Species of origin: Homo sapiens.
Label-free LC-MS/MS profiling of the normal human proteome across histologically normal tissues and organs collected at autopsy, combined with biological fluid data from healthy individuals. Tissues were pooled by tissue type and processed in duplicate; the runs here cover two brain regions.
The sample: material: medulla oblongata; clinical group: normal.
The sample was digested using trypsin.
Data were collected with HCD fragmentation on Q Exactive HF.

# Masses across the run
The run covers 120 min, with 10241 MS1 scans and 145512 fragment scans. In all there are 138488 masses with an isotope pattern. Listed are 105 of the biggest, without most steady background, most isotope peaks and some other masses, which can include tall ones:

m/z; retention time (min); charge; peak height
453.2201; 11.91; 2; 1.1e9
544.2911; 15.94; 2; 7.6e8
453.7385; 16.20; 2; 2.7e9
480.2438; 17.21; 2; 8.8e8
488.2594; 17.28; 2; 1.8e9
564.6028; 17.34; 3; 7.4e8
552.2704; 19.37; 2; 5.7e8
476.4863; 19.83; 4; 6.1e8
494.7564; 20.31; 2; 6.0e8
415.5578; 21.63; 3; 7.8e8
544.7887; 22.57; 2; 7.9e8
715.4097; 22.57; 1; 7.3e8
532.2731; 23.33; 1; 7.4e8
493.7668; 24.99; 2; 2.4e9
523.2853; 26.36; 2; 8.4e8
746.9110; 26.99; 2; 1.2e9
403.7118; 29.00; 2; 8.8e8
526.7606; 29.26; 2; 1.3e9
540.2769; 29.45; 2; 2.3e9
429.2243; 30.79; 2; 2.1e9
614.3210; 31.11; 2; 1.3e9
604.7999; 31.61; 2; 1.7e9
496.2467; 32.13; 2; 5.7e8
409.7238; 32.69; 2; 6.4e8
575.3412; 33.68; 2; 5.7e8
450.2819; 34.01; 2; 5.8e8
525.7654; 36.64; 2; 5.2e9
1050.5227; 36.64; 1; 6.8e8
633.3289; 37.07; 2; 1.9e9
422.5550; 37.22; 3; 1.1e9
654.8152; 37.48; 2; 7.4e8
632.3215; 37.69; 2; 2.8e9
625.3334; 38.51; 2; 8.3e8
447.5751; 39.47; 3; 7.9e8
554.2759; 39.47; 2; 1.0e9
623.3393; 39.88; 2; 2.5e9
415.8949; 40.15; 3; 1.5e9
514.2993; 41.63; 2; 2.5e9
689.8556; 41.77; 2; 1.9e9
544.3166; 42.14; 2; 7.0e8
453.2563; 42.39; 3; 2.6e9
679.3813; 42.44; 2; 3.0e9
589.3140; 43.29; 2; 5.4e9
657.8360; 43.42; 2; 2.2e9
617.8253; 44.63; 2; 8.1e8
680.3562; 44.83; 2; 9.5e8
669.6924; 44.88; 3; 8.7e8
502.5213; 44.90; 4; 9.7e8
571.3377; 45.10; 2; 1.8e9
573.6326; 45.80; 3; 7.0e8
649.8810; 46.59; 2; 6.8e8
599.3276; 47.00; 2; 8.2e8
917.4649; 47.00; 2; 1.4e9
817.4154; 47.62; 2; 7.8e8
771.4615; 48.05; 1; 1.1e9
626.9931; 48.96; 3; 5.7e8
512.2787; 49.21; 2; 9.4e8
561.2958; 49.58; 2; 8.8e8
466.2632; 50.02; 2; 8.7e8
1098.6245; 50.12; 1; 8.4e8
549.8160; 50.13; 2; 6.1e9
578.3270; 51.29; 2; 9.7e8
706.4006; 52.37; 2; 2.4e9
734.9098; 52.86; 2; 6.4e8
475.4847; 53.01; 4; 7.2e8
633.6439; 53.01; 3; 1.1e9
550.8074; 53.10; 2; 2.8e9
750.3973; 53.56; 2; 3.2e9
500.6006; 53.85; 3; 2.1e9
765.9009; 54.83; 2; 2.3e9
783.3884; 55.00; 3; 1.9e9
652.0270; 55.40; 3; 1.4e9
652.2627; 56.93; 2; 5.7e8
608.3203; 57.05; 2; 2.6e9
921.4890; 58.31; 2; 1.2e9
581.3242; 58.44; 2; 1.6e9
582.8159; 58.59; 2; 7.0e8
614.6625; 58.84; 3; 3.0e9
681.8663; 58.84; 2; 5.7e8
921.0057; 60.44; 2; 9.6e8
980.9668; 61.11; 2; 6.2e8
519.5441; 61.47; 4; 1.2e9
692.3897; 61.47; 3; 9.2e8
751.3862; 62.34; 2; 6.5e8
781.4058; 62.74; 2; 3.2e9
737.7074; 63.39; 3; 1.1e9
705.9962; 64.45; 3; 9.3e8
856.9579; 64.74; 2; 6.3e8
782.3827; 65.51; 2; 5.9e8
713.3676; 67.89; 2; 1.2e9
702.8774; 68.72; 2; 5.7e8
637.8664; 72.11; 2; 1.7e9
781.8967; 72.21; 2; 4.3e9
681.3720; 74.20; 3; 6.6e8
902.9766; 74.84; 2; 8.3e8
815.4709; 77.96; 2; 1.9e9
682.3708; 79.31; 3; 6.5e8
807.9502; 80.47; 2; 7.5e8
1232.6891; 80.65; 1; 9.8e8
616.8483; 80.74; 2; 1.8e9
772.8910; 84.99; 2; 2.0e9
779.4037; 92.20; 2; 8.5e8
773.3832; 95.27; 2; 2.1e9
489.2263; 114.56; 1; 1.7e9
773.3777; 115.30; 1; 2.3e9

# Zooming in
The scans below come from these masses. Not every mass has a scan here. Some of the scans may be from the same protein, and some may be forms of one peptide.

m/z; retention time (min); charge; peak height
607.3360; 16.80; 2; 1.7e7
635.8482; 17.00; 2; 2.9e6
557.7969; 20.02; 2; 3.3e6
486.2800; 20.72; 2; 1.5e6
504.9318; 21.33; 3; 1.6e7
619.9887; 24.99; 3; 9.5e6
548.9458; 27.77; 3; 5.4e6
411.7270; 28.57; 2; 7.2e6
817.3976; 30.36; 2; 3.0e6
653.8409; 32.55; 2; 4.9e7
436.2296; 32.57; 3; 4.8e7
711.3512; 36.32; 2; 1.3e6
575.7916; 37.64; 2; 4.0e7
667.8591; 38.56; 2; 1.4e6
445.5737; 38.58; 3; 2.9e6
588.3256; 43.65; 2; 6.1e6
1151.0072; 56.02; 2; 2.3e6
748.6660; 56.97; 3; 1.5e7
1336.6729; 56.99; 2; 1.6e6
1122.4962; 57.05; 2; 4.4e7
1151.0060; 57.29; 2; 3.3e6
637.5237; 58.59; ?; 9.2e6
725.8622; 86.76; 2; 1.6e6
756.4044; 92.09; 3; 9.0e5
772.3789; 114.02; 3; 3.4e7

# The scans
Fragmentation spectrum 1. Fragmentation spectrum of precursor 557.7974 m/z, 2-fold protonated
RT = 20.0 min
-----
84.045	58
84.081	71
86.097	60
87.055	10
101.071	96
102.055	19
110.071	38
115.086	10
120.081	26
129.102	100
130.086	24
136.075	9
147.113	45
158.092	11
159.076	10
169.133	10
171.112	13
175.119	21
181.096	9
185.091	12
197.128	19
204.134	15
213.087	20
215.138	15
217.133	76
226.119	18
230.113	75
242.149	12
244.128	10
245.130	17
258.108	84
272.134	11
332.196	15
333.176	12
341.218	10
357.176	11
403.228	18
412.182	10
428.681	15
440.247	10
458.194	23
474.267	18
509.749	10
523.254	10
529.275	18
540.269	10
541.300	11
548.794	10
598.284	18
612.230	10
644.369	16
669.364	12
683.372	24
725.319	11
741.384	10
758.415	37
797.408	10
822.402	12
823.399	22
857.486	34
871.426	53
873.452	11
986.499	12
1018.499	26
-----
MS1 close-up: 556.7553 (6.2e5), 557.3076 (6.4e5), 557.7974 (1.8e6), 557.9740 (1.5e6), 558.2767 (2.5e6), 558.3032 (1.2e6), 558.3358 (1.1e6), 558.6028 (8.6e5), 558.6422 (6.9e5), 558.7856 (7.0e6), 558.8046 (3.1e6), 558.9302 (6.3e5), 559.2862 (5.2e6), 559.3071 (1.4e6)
Candidate sequences:
  [Carbamidomethyl]-AEVNGLAAQGK	leaning
From: Fructose-bisphosphate aldolase C (ALDOC, P09972), if the peptide is right
Peak annotations: 84.045 immonium E-H2O | 84.081 immonium K-NH3 | 86.097 immonium L/I | 87.055 immonium N | 101.071 a1 | 102.055 immonium E | 129.102 y1-H2O | 130.086 y1-NH3 | 147.113 y1 | 204.134 y2 | 230.113 a2 | 242.149 internal-GLA | 258.108 b2 | 332.196 y3 | 357.176 b3 | 403.228 y4 | 474.267 y5 | 548.794 prec-H2O++ | 644.369 y7 | 741.384 y8-NH3 | 758.415 y8 | 857.486 y9

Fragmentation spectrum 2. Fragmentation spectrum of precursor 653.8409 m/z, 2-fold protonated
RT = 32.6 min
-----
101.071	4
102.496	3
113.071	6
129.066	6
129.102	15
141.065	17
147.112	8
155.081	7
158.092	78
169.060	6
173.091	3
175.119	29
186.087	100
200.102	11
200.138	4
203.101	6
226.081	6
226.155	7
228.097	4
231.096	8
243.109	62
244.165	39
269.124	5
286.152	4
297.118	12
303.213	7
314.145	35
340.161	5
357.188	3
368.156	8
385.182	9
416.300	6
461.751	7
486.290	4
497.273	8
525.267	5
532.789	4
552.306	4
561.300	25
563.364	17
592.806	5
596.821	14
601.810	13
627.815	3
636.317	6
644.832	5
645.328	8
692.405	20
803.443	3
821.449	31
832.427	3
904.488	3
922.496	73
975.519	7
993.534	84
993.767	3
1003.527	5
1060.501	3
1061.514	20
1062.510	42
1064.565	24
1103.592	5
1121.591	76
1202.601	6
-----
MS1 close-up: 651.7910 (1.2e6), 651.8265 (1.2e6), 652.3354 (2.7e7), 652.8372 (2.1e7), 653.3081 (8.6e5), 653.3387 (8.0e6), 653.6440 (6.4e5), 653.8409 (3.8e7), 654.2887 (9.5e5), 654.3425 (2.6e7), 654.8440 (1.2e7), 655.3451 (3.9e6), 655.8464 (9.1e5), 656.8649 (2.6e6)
Candidate sequences:
  NAGAATEEFIKR	confident
From: Fructose-bisphosphate aldolase C (ALDOC, P09972)
Peak annotations: 101.071 internal-AG-CO | 129.066 internal-AG | 155.081 internal-AT-H2O | 158.092 a2 | 169.060 b2-NH3 | 173.091 internal-AT | 175.119 y1 | 186.087 b2 | 200.102 internal-AGA | 203.101 internal-TE-CO | 226.081 b3-NH3 | 231.096 internal-TE | 243.109 b3 | 286.152 a4 | 297.118 b4-NH3 | 303.213 y2 | 314.145 b4 | 357.188 a5 | 368.156 b5-NH3 | 385.182 b5 | 416.300 y3 | 461.751 y7++ | 497.273 y8++ | 532.789 y9++ | 561.300 y10++ | 563.364 y4 | 596.821 y11++ | 644.832 prec-H2O++ | 645.328 prec-NH3++ | 692.405 y5 | 803.443 y6-H2O | 821.449 y6 | 904.488 y7-H2O | 922.496 y7 | 975.519 y8-H2O | 993.534 y8 | 1064.565 y9 | 1103.592 y10-H2O | 1121.591 y10

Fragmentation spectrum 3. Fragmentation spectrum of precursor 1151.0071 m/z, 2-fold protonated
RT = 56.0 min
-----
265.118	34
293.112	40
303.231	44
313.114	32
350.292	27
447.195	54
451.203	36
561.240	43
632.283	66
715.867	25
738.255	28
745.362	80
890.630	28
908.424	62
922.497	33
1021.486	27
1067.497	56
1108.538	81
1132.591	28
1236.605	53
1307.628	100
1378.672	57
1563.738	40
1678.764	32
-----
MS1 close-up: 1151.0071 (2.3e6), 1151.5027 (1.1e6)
Candidate sequences:
  YEGSGEDGGAAAQSLYIANH[Carbamidomethyl]AY	leaning
From: Fructose-bisphosphate aldolase C (ALDOC, P09972), if the peptide is right
Peak annotations: 265.118 a2 | 293.112 b2 | 447.195 y3 | 451.203 internal-ANH[Carbamidomethyl]A | 561.240 y4 | 632.283 y5 | 738.255 b7 | 745.362 y6 | 908.424 y7 | 1108.538 y9 | 1236.605 y10 | 1307.628 y11 | 1378.672 y12 | 1563.738 y15 | 1678.764 y16

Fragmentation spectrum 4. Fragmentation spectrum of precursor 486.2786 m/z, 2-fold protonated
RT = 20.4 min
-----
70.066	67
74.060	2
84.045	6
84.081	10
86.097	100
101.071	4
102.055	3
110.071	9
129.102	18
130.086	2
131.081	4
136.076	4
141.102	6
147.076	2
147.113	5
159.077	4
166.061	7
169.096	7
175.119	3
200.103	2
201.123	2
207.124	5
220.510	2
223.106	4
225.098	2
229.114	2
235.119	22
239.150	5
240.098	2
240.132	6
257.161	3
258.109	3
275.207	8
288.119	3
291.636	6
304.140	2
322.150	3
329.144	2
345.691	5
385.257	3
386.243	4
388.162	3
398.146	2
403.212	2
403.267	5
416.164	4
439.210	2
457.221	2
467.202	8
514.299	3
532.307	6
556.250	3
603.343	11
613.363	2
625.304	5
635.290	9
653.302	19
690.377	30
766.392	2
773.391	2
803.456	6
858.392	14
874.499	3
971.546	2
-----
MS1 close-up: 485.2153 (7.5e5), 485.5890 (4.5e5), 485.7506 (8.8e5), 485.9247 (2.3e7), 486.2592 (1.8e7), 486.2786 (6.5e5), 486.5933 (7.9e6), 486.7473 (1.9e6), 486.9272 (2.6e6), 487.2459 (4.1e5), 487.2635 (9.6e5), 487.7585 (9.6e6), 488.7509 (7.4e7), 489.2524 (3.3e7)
Candidate sequences:
  PALSAEQKK	confident
From: Fructose-bisphosphate aldolase C (ALDOC, P09972)
Peak annotations: 70.066 immonium P | 84.045 immonium E-H2O | 84.081 immonium K-NH3 | 86.097 immonium L/I | 101.071 immonium Q | 102.055 immonium E | 129.102 y1-H2O | 130.086 y1-NH3 | 131.081 internal-SA-CO | 141.102 a2 | 147.113 y1 | 159.077 internal-SA | 169.096 b2 | 201.123 internal-LS | 240.098 internal-EQ-H2O | 257.161 internal-QK | 258.109 internal-EQ | 275.207 y2 | 288.119 internal-SAE | 329.144 internal-AEQ | 345.691 y6++ | 385.257 y3-H2O | 386.243 y3-NH3 | 403.267 y3 | 514.299 y4-H2O | 532.307 y4 | 603.343 y5 | 690.377 y6 | 803.456 y7 | 874.499 y8 | 971.546 prec

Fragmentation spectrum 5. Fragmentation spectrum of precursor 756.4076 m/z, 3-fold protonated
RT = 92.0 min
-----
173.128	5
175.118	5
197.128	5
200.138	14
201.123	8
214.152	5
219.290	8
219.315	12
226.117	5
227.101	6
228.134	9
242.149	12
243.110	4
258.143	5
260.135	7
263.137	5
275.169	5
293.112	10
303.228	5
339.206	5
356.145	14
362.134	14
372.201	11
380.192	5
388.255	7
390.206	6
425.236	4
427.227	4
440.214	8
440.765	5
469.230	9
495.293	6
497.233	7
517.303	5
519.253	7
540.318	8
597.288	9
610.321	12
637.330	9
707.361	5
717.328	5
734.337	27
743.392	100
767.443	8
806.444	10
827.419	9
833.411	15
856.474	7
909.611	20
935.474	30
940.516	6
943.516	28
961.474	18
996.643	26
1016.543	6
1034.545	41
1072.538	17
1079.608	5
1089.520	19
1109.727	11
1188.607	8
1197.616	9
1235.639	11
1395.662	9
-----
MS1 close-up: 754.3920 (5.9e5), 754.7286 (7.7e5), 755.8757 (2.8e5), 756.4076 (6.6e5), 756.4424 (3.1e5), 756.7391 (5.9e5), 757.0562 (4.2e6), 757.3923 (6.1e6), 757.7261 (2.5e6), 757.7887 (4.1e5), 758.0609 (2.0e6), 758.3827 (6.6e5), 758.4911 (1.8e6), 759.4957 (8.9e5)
Candidate sequences:
  QIVQNAILQAVQQVSQESQR	confident
From: A-kinase anchor protein inhibitor 1 (AKAIN1, P0CW23)
Peak annotations: 175.118 y1 | 214.152 a2 | 242.149 b2 | 372.201 y3-H2O | 390.206 y3 | 427.227 internal-QNAI | 519.253 y4 | 637.330 b6-NH3 | 717.328 y6-NH3 | 734.337 y6 | 767.443 b7 | 833.411 y7 | 961.474 y8 | 1079.608 b10 | 1089.520 y9 | 1188.607 y10
Probably co-isolated: LGPGGLDPVEVYESLPEELQK [z=3] - 275.169 y2 | 388.255 y3 | 495.293 b6 | 610.321 b7 | 743.392 y6 | 806.444 b9 | 856.474 y7 | 1034.545 b11 | 1197.616 b12

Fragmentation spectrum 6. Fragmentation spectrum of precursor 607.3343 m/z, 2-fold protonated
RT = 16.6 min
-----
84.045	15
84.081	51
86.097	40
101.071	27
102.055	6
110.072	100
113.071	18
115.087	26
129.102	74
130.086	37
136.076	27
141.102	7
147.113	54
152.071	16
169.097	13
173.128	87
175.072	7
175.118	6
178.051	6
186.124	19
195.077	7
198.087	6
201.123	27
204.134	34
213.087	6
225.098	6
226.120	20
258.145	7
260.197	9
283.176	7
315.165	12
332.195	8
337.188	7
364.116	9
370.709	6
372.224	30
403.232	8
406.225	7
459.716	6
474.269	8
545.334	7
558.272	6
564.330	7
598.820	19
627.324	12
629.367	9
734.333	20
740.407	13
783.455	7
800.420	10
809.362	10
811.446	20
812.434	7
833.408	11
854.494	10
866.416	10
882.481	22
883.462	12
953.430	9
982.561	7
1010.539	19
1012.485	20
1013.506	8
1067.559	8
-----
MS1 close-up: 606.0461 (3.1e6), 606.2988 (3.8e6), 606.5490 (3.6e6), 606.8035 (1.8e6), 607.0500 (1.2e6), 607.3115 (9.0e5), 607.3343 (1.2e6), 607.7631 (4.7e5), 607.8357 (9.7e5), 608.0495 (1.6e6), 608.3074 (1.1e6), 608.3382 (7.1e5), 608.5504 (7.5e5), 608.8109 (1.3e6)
Candidate sequences:
  RAEVNGLAAQGK	confident
From: Fructose-bisphosphate aldolase C (ALDOC, P09972)
Peak annotations: 84.045 immonium E-H2O | 84.081 immonium K-NH3 | 86.097 immonium L/I | 101.071 immonium Q | 102.055 immonium E | 129.102 y1-H2O | 130.086 y1-NH3 | 147.113 y1 | 186.124 y2-H2O | 204.134 y2 | 315.165 y3-NH3 | 332.195 y3 | 370.709 b7++ | 403.232 y4 | 406.225 b8++ | 474.269 y5 | 598.820 prec-NH3++ | 627.324 b6 | 740.407 b7 | 811.446 b8 | 882.481 b9 | 1010.539 b10 | 1067.559 b11

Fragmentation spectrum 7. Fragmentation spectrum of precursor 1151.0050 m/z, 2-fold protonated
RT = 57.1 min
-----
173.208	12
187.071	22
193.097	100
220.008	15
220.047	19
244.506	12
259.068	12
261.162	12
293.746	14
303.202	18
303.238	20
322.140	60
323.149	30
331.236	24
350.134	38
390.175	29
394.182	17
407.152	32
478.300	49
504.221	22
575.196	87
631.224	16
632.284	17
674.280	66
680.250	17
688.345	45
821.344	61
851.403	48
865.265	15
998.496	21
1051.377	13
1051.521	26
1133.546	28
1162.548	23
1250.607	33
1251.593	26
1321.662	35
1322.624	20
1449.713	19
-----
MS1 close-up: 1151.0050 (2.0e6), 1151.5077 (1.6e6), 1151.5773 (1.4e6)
Candidate sequences:
  [Carbamidomethyl]-YEGSGEDGGAAAQSLYIANHAY	leaning
From: Fructose-bisphosphate aldolase C (ALDOC, P09972), if the peptide is right
Peak annotations: 187.071 internal-EG | 193.097 a1 | 322.140 a2 | 323.149 internal-ANH | 350.134 b2 | 390.175 y3 | 394.182 internal-ANHA | 407.152 b3 | 504.221 y4 | 680.250 b6 | 688.345 y6 | 851.403 y7 | 1051.377 b11 | 1051.521 y9 | 1162.548 y10-NH3 | 1250.607 y11 | 1321.662 y12 | 1449.713 y14

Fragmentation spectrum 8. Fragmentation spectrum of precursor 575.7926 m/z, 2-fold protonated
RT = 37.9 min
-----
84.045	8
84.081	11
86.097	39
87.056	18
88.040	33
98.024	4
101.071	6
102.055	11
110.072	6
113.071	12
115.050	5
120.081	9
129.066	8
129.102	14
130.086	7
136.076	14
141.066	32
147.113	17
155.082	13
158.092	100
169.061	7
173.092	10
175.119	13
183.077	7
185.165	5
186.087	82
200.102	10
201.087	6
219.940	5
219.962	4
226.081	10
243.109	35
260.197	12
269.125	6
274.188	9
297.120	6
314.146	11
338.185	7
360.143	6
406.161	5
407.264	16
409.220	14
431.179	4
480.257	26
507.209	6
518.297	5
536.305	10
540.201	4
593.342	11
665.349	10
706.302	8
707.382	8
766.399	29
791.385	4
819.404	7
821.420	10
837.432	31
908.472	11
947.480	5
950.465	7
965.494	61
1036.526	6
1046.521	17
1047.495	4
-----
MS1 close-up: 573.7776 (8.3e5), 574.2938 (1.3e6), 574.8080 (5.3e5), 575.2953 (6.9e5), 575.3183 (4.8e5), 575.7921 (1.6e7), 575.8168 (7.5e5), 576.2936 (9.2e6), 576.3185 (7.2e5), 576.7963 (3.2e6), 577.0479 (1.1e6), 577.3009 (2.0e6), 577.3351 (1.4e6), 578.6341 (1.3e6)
Relative to scan 2, this peptide measures about 156.10 Da lighter. The peaks in common include scan 2's b2, b3 and b4. Shifted by that mass: that scan's y2 to 147.113 (y1 here), y3 to 260.197 (y2 here), y4 to 407.264 (y3 here), y5 to 536.305 (y4 here), y6 to 665.349 (y5 here).
Candidate sequences:
  NAGAATEEFIK	confident
From: Fructose-bisphosphate aldolase C (ALDOC, P09972)
Peak annotations: 84.045 immonium E-H2O | 84.081 immonium K-NH3 | 86.097 immonium L/I | 87.056 a1 | 101.071 internal-AG-CO | 102.055 immonium E | 120.081 immonium F | 129.066 internal-AG | 129.102 y1-H2O | 130.086 y1-NH3 | 147.113 y1 | 155.082 internal-AT-H2O | 158.092 a2 | 169.061 b2-NH3 | 173.092 internal-AT | 186.087 b2 | 200.102 internal-AGA | 226.081 b3-NH3 | 243.109 b3 | 260.197 y2 | 297.120 b4-NH3 | 314.146 b4 | 406.161 internal-EEF | 407.264 y3 | 431.179 internal-ATEE | 507.209 internal-TEEF | 518.297 y4-H2O | 536.305 y4 | 665.349 y5 | 766.399 y6 | 837.432 y7 | 908.472 y8 | 947.480 y9-H2O | 965.494 y9 | 1036.526 y10

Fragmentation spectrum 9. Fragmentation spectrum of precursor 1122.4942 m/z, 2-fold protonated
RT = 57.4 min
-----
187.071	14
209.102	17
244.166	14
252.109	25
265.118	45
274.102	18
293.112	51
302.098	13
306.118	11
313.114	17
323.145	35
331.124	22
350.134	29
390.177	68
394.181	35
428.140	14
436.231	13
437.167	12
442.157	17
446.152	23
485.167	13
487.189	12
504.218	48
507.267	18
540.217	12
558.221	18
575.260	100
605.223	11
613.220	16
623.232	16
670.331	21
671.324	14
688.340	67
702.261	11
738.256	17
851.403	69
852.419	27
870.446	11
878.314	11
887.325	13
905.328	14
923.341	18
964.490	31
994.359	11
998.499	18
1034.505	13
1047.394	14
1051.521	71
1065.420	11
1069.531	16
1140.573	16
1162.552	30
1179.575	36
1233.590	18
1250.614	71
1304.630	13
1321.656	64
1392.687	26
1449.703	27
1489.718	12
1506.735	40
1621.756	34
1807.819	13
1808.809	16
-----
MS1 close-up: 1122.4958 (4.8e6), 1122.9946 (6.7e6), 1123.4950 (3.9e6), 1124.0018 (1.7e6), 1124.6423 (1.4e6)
Candidate sequences:
  YEGSGEDGGAAAQSLYIANHAY	confident
From: Fructose-bisphosphate aldolase C (ALDOC, P09972)
Peak annotations: 187.071 internal-EG | 209.102 internal-HA | 252.109 internal-NH | 265.118 a2 | 274.102 internal-EGS | 293.112 b2 | 302.098 internal-GED | 323.145 internal-ANH | 331.124 internal-EGSG | 350.134 b3 | 390.177 y3 | 394.181 internal-ANHA | 436.231 internal-IANH | 437.167 b4 | 487.189 y4-NH3 | 504.218 y4 | 575.260 y5 | 605.223 b6-H2O | 623.232 b6 | 688.340 y6 | 738.256 b7 | 851.403 y7 | 905.328 b10-H2O | 923.341 b10 | 964.490 y8 | 1034.505 y9-NH3 | 1047.394 b12-H2O | 1051.521 y9 | 1065.420 b12 | 1162.552 y10-NH3 | 1179.575 y10 | 1233.590 y11-NH3 | 1250.614 y11 | 1304.630 y12-NH3 | 1321.656 y12 | 1392.687 y13 | 1449.703 y14 | 1489.718 y15-NH3 | 1506.735 y15 | 1621.756 y16 | 1807.819 y18 | 1808.809 y18 isotope

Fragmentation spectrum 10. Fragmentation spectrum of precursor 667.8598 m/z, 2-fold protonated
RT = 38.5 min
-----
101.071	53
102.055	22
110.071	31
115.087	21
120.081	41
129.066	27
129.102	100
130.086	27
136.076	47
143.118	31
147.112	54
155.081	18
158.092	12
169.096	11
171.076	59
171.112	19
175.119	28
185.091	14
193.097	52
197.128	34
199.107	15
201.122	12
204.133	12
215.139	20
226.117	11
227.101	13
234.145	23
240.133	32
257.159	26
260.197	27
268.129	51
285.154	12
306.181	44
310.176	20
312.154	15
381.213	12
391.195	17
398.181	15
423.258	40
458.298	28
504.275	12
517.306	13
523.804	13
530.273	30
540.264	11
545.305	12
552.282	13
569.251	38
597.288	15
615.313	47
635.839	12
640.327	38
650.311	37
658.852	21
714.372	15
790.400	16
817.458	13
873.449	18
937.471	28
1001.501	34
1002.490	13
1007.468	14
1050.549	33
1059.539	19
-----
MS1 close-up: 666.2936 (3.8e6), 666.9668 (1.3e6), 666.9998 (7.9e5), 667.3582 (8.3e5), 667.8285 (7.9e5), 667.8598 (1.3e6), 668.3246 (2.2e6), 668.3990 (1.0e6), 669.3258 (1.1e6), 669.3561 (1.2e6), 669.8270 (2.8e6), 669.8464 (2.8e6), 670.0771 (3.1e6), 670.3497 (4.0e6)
Candidate sequences: unidentified

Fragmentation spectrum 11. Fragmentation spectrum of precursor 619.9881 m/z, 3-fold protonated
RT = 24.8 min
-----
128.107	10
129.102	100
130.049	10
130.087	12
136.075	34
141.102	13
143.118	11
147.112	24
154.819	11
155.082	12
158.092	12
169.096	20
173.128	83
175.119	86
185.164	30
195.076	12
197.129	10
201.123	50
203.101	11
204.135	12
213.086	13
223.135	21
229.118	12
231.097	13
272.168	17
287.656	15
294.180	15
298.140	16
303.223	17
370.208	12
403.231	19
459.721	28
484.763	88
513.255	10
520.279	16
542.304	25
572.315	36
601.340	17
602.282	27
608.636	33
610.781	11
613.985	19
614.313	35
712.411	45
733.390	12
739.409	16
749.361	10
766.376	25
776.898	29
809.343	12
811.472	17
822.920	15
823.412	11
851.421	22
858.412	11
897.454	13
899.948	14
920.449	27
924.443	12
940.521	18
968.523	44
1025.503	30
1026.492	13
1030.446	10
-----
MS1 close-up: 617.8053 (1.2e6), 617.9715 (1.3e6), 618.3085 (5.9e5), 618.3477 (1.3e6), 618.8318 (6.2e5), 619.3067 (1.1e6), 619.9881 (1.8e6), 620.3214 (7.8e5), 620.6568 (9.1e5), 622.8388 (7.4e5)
Candidate sequences:
  [Carbamidomethyl]-RLSQIGVENTEENRR	leaning
From: Fructose-bisphosphate aldolase C (ALDOC, P09972), if the peptide is right
Peak annotations: 158.092 y1-NH3 | 175.119 y1 | 223.135 y3++ | 287.656 y4++ | 459.721 y7++ | 542.304 b4 | 602.282 y10++ | 613.985 prec-H2O+++ | 614.313 prec-NH3+++ | 712.411 b6 | 766.376 y13++ | 811.472 b7 | 822.920 y14++ | 940.521 b8 | 1030.446 y8-NH3

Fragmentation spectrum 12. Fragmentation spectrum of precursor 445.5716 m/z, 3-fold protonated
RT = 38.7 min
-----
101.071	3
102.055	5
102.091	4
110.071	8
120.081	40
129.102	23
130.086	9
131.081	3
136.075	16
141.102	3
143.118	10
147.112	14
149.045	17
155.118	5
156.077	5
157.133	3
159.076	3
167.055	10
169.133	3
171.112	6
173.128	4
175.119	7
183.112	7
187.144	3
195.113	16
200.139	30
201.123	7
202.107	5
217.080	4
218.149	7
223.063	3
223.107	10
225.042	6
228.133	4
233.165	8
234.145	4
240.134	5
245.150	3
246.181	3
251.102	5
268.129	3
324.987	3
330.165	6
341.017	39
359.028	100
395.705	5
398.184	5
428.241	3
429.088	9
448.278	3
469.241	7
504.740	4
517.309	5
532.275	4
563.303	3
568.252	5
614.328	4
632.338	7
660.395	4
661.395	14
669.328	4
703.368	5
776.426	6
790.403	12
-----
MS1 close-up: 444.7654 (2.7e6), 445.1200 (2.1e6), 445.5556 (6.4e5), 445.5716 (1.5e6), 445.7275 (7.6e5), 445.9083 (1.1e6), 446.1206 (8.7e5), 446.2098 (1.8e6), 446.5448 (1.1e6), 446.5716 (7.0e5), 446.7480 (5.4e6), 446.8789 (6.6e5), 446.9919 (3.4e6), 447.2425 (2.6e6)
Candidate sequences:
  [Carbamidomethyl]-QVLFSADDRVK	leaning
From: Fructose-bisphosphate aldolase C (ALDOC, P09972), if the peptide is right
Peak annotations: 101.071 immonium Q | 120.081 immonium F | 129.102 y1-H2O | 130.086 y1-NH3 | 147.112 y1 | 246.181 y2 | 268.129 b2-NH3 | 395.705 y7++ | 469.241 y8++ | 517.309 y4 | 614.328 b5-H2O | 632.338 b5 | 703.368 b6 | 790.403 y7

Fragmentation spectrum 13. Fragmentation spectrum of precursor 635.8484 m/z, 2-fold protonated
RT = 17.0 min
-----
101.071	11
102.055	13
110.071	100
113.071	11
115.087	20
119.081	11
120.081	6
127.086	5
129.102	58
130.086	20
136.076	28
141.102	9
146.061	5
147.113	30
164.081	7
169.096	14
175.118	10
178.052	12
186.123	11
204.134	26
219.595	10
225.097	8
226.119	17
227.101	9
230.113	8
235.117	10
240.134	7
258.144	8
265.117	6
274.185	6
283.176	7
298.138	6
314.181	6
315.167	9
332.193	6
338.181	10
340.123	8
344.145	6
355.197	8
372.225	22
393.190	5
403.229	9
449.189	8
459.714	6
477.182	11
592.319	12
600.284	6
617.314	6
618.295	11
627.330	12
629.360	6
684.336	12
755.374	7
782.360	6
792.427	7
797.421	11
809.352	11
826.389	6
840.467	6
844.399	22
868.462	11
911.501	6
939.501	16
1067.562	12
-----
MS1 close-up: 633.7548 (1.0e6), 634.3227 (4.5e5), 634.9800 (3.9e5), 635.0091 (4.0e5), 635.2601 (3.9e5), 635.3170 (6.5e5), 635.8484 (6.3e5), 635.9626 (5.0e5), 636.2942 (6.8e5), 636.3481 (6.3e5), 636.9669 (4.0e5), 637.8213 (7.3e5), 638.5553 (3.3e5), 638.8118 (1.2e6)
Relative to scan 6, the neutral mass is about 57.03 Da heavier. Shared peaks include scan 6's y1, y2, y3 and y4. Shifted by that mass: that scan's b6 to 684.336, b7 to 797.421, b8 to 868.462, b9 to 939.501, b10 to 1067.562.
Candidate sequences:
  [Carbamidomethyl]-RAEVNGLAAQGK	tentative
  RAE[Carbamidomethyl]VNGLAAQGK	doubtful
From: Fructose-bisphosphate aldolase C (ALDOC, P09972), if the peptide is right
Peak annotations (best match): 101.071 immonium Q | 102.055 immonium E | 129.102 y1-H2O | 130.086 y1-NH3 | 147.113 y1 | 186.123 y2-H2O | 204.134 y2 | 314.181 y7-NH3++ | 315.167 y3-NH3 | 332.193 y3 | 403.229 y4 | 684.336 b6 | 797.421 b7 | 840.467 y9-NH3 | 868.462 b8 | 911.501 a9 | 939.501 b9 | 1067.562 b10

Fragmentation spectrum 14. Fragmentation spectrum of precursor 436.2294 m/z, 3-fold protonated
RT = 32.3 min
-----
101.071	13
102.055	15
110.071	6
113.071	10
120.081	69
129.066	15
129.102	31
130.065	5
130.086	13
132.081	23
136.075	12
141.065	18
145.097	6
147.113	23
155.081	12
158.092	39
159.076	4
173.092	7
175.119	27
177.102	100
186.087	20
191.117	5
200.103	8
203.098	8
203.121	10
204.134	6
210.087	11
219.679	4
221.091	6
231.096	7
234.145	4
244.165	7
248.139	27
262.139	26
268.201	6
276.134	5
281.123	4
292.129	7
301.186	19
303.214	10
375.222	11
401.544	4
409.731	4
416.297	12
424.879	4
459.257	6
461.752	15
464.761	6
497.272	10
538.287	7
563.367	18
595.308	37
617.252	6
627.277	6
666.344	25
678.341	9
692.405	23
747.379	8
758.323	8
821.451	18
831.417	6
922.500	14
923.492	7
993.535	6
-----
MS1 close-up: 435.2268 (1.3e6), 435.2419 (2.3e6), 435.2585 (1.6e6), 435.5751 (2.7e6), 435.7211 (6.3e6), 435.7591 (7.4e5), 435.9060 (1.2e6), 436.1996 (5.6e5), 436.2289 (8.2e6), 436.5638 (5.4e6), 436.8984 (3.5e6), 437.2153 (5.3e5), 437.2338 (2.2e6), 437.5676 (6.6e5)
The same neutral mass as scan 2, in a different charge state and at about the same time. The peaks in common include that scan's y3, y4, y5, y6, y7, y7++, y8 and y8++.
Candidate sequences:
  NAGAATEEFIKR	confident
From: Fructose-bisphosphate aldolase C (ALDOC, P09972)
Peak annotations: 102.055 immonium E | 120.081 immonium F | 158.092 a2 | 175.119 y1 | 186.087 b2 | 200.103 internal-AGA | 303.214 y2 | 416.297 y3 | 461.752 y7++ | 497.272 y8++ | 563.367 y4 | 692.405 y5 | 821.451 y6 | 922.500 y7 | 993.535 y8

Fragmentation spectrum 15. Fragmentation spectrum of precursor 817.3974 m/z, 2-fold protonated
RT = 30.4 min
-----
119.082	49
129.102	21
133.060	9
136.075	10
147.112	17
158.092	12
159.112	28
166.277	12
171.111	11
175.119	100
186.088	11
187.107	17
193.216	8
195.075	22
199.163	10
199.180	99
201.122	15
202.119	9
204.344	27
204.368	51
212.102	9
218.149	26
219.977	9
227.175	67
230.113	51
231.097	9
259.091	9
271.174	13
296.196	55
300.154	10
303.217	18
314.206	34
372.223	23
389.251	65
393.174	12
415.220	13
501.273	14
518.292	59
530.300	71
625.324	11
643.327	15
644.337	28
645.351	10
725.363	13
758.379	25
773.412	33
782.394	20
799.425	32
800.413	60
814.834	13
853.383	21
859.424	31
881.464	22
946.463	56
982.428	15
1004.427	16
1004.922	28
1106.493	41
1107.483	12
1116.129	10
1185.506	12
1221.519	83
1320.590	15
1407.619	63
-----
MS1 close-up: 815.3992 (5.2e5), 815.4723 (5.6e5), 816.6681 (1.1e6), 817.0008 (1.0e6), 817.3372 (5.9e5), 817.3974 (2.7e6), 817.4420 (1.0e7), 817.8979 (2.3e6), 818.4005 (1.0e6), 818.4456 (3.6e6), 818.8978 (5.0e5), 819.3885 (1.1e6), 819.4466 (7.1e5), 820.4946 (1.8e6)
Candidate sequences:
  ILSVDC[Carbamidomethyl]STNNPSQAK	confident
From: Clusterin (CLU, P10909)
Peak annotations: 129.102 y1-H2O | 147.112 y1 | 159.112 internal-SV-CO | 187.107 internal-SV | 199.180 a2 | 201.122 y2-NH3 | 212.102 internal-NP | 218.149 y2 | 227.175 b2 | 296.196 b3-H2O | 314.206 b3 | 415.220 internal-LSVD | 530.300 y5 | 644.337 y6 | 758.379 y7 | 859.424 y8 | 946.463 y9 | 1106.493 y10 | 1221.519 y11 | 1320.590 y12 | 1407.619 y13

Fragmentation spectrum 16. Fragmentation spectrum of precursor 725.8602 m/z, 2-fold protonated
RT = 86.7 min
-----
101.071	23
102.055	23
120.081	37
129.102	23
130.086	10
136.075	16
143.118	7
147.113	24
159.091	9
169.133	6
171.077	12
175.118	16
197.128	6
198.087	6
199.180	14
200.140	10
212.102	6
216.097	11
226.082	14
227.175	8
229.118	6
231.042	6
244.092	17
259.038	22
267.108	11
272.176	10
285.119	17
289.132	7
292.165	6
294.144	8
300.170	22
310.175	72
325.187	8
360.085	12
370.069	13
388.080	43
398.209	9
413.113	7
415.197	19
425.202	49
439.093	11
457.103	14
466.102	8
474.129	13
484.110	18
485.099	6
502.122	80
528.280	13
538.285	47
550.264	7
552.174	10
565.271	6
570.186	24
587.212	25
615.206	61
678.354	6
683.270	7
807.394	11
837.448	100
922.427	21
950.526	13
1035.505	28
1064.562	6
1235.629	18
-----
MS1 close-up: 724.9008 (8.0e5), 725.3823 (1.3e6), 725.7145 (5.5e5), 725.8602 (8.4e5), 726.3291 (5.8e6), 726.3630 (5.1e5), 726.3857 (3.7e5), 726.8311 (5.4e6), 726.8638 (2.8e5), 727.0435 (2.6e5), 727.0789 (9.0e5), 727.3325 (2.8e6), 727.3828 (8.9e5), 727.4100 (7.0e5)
Candidate sequences:
  [Carbamidomethyl]-ASSIIDELFQDR	tentative
From: Clusterin (CLU, P10909), if the peptide is right
Peak annotations: 101.071 a1 | 102.055 immonium E | 120.081 immonium F | 175.118 y1 | 198.087 b2-H2O | 216.097 b2 | 285.119 b3-H2O | 565.271 y4 | 678.354 y5 | 807.394 y6 | 922.427 y7 | 1035.505 y8 | 1235.629 y10

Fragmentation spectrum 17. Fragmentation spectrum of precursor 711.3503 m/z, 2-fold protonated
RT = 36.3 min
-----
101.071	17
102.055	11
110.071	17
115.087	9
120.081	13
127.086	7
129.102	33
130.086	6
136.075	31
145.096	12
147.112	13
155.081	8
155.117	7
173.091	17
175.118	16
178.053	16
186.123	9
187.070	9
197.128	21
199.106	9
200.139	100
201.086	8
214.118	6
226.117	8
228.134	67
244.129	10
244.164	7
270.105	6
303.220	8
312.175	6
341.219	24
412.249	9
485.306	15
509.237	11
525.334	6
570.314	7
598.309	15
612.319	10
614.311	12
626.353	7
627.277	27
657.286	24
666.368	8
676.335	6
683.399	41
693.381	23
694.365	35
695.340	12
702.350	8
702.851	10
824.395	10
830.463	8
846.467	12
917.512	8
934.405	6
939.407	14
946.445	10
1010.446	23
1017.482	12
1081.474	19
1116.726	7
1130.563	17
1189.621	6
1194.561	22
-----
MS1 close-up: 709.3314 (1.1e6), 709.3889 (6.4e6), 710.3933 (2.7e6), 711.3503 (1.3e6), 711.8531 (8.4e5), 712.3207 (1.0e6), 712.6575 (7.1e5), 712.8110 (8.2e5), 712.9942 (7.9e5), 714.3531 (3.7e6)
Candidate sequences:
  [Carbamidomethyl]-GILAADESVGSM[Oxidation]AK	leaning
From: Fructose-bisphosphate aldolase C (ALDOC, P09972), if the peptide is right
Peak annotations: 102.055 immonium E | 129.102 y1-H2O | 130.086 y1-NH3 | 147.112 y1 | 200.139 a2 | 226.117 internal-SVG-H2O | 228.134 b2 | 244.129 internal-SVG | 341.219 b3 | 412.249 b4 | 509.237 y5 | 598.309 b6 | 695.340 y7 | 702.350 prec-H2O++ | 702.851 prec-H2O++ isotope | 824.395 y8 | 939.407 y9 | 946.445 y10-CH4SO | 1010.446 y10 | 1017.482 y11-CH4SO | 1081.474 y11 | 1130.563 y12-CH4SO | 1194.561 y12

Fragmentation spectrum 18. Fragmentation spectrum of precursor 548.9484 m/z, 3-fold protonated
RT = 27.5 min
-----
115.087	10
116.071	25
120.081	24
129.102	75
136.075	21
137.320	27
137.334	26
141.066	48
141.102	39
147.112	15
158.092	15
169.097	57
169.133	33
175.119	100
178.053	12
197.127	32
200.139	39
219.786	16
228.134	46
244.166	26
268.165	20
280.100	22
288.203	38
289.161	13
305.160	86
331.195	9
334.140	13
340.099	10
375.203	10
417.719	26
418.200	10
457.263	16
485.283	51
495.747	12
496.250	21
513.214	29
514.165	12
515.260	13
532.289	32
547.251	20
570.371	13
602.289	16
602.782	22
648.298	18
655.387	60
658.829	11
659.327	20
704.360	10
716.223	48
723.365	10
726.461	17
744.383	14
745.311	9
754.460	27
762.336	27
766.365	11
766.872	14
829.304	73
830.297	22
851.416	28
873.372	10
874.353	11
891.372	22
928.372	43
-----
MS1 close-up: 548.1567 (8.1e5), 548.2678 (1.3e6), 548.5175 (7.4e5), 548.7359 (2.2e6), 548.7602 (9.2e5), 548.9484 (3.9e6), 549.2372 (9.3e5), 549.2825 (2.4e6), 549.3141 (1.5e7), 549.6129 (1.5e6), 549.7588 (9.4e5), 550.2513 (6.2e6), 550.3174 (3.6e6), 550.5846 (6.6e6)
Candidate sequences:
  RLSQIGVENTEENR	confident
From: Fructose-bisphosphate aldolase C (ALDOC, P09972)
Peak annotations: 158.092 y1-NH3 | 175.119 y1 | 289.161 y2 | 418.200 y3 | 485.283 b4 | 547.251 y4 | 648.298 y5 | 655.387 b6 | 726.461 a7 | 745.311 y6-NH3 | 754.460 b7 | 762.336 y6 | 873.372 y7-H2O | 874.353 y7-NH3 | 891.372 y7

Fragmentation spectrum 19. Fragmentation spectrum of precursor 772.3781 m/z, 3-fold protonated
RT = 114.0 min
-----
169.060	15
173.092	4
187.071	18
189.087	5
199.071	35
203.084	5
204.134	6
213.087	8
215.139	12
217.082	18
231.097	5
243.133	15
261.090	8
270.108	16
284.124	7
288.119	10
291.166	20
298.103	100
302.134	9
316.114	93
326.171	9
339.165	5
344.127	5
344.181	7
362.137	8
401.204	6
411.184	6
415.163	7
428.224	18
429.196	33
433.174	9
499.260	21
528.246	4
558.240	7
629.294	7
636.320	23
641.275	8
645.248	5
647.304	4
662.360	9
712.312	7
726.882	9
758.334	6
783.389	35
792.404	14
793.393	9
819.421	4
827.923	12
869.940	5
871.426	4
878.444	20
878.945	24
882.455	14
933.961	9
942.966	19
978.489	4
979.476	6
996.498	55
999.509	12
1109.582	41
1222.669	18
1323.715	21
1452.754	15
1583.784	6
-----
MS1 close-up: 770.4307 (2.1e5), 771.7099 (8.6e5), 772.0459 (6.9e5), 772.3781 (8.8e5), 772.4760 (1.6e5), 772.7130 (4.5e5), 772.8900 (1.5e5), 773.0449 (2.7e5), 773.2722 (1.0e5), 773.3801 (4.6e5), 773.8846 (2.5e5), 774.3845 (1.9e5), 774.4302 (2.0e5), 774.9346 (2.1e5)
Candidate sequences:
  ESIVKDFAARC[Carbamidomethyl]GM[Oxidation]ILQEAMK via the M+2 peak	doubtful
  ESIVKDFAARC[Carbamidomethyl]GMILQEAM[Oxidation]K via the M+2 peak	doubtful
From: Phosphatidylinositol 4-kinase alpha (PI4KA, P42356), if the peptide is right
Peak annotations (best match): 189.087 a2 | 199.071 b2-H2O | 217.082 b2 | 401.204 b7-H2O++ | 819.421 b7 | 933.961 y16-H2O++ | 942.966 y16++ | 979.476 y8

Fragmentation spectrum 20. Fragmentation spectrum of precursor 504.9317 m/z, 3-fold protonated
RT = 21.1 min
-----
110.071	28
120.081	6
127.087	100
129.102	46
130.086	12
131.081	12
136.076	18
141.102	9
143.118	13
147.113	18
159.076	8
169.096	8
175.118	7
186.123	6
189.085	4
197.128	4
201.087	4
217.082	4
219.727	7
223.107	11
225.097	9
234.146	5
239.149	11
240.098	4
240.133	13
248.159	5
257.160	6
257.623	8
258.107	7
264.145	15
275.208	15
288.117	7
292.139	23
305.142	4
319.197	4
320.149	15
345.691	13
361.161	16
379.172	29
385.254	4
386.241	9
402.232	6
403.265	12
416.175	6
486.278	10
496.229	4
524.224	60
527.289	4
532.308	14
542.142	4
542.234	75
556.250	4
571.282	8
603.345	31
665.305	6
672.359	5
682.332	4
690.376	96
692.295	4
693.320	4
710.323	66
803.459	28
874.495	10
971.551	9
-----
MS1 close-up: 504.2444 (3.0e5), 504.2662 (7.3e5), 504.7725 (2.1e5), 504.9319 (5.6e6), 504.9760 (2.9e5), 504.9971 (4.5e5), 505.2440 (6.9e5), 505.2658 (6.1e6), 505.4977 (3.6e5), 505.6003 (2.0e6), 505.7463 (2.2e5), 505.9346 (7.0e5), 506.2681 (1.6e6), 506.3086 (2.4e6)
Against scan 4, the neutral mass is about 541.23 Da heavier. Shared peaks include scan 4's y2, y3, y4, y5, y6, y6++, y7 and y8. Shifted by that mass: that scan's b2 to 710.323 (b6 here).
Candidate sequences:
  [Carbamidomethyl]-PHSYPALSAEQKK	leaning
From: Fructose-bisphosphate aldolase C (ALDOC, P09972), if the peptide is right
Peak annotations: 110.071 immonium H | 127.087 a1 | 129.102 y1-H2O | 130.086 y1-NH3 | 131.081 internal-SA-CO | 136.076 immonium Y | 141.102 internal-PA-CO | 147.113 y1 | 159.076 internal-SA | 169.096 internal-PA | 201.087 internal-AE | 225.097 internal-HS | 240.098 internal-EQ-H2O | 257.160 internal-QK | 258.107 internal-EQ | 264.145 a2 | 275.208 y2 | 288.117 internal-SAE | 292.139 b2 | 320.149 b5++ | 345.691 y6++ | 361.161 b3-H2O | 379.172 b3 | 385.254 y3-H2O | 386.241 y3-NH3 | 402.232 y7++ | 403.265 y3 | 416.175 internal-SAEQ | 486.278 y9++ | 524.224 b4-H2O | 532.308 y4 | 542.234 b4 | 603.345 y5 | 672.359 y6-H2O | 682.332 a6 | 690.376 y6 | 710.323 b6 | 803.459 y7 | 874.495 y8 | 971.551 y9

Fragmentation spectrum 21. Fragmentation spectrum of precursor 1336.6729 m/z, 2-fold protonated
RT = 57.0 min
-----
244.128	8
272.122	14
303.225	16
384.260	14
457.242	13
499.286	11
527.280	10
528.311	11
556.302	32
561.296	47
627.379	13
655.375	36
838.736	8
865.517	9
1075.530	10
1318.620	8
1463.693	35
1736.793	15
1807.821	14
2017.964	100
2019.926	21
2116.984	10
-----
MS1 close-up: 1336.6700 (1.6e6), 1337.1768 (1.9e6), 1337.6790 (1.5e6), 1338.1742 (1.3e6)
Candidate sequences:
  [Carbamidomethyl]-VDKGVVPLAGTDGETTTQGLDGLSER	tentative
From: Fructose-bisphosphate aldolase C (ALDOC, P09972), if the peptide is right
Peak annotations: 244.128 a2 | 272.122 b2 | 384.260 internal-KGVV | 457.242 b4 | 528.311 a5 | 556.302 b5 | 561.296 y5 | 627.379 a6 | 655.375 b6 | 865.517 b8 | 1075.530 y10 | 1463.693 y14 | 1736.793 y17 | 1807.821 y18 | 2017.964 y20

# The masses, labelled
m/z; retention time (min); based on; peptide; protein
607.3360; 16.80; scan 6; RAEVNGLAAQGK; ALDOC
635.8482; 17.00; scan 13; [Carbamidomethyl]-RAEVNGLAAQGK (uncertain); ALDOC, if the peptide is right
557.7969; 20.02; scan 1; [Carbamidomethyl]-AEVNGLAAQGK (uncertain); ALDOC, if the peptide is right
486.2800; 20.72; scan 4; PALSAEQKK; ALDOC
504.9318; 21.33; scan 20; [Carbamidomethyl]-PHSYPALSAEQKK (uncertain); ALDOC, if the peptide is right
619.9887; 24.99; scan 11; [Carbamidomethyl]-RLSQIGVENTEENRR (uncertain); ALDOC, if the peptide is right
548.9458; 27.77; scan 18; RLSQIGVENTEENR; ALDOC
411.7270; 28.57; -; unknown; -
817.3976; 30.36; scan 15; ILSVDC[Carbamidomethyl]STNNPSQAK; CLU
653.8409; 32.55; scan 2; NAGAATEEFIKR; ALDOC
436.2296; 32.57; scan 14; NAGAATEEFIKR; ALDOC
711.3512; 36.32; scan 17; [Carbamidomethyl]-GILAADESVGSM[Oxidation]AK (uncertain); ALDOC, if the peptide is right
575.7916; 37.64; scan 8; NAGAATEEFIK; ALDOC
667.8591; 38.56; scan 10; unknown; -
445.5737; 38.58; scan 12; [Carbamidomethyl]-QVLFSADDRVK (uncertain); ALDOC, if the peptide is right
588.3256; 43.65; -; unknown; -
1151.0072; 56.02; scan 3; YEGSGEDGGAAAQSLYIANH[Carbamidomethyl]AY (uncertain); ALDOC, if the peptide is right
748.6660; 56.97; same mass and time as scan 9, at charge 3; YEGSGEDGGAAAQSLYIANHAY; ALDOC
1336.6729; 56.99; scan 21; [Carbamidomethyl]-VDKGVVPLAGTDGETTTQGLDGLSER (only a guess); ALDOC, if the peptide is right
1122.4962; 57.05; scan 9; YEGSGEDGGAAAQSLYIANHAY; ALDOC
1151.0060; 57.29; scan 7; [Carbamidomethyl]-YEGSGEDGGAAAQSLYIANHAY (uncertain); ALDOC, if the peptide is right
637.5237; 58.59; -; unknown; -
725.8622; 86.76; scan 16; [Carbamidomethyl]-ASSIIDELFQDR (uncertain); CLU, if the peptide is right
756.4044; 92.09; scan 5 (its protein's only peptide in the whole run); QIVQNAILQAVQQVSQESQR; AKAIN1 (rests on one peptide)
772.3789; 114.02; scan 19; ESIVKDFAARC[Carbamidomethyl]GM[Oxidation]ILQEAMK via the M+2 peak (only a guess); PI4KA, if the peptide is right

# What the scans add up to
- Scans 2, 4, 6, 8, 9, 14 and 18: 6 peptides of Fructose-bisphosphate aldolase C (ALDOC, P09972). These scans cover residues 6-14, 43-56 and 320-364 of its 364 residues. Scans 1, 3, 7, 11, 12, 13, 17, 20 and 21 may belong here too.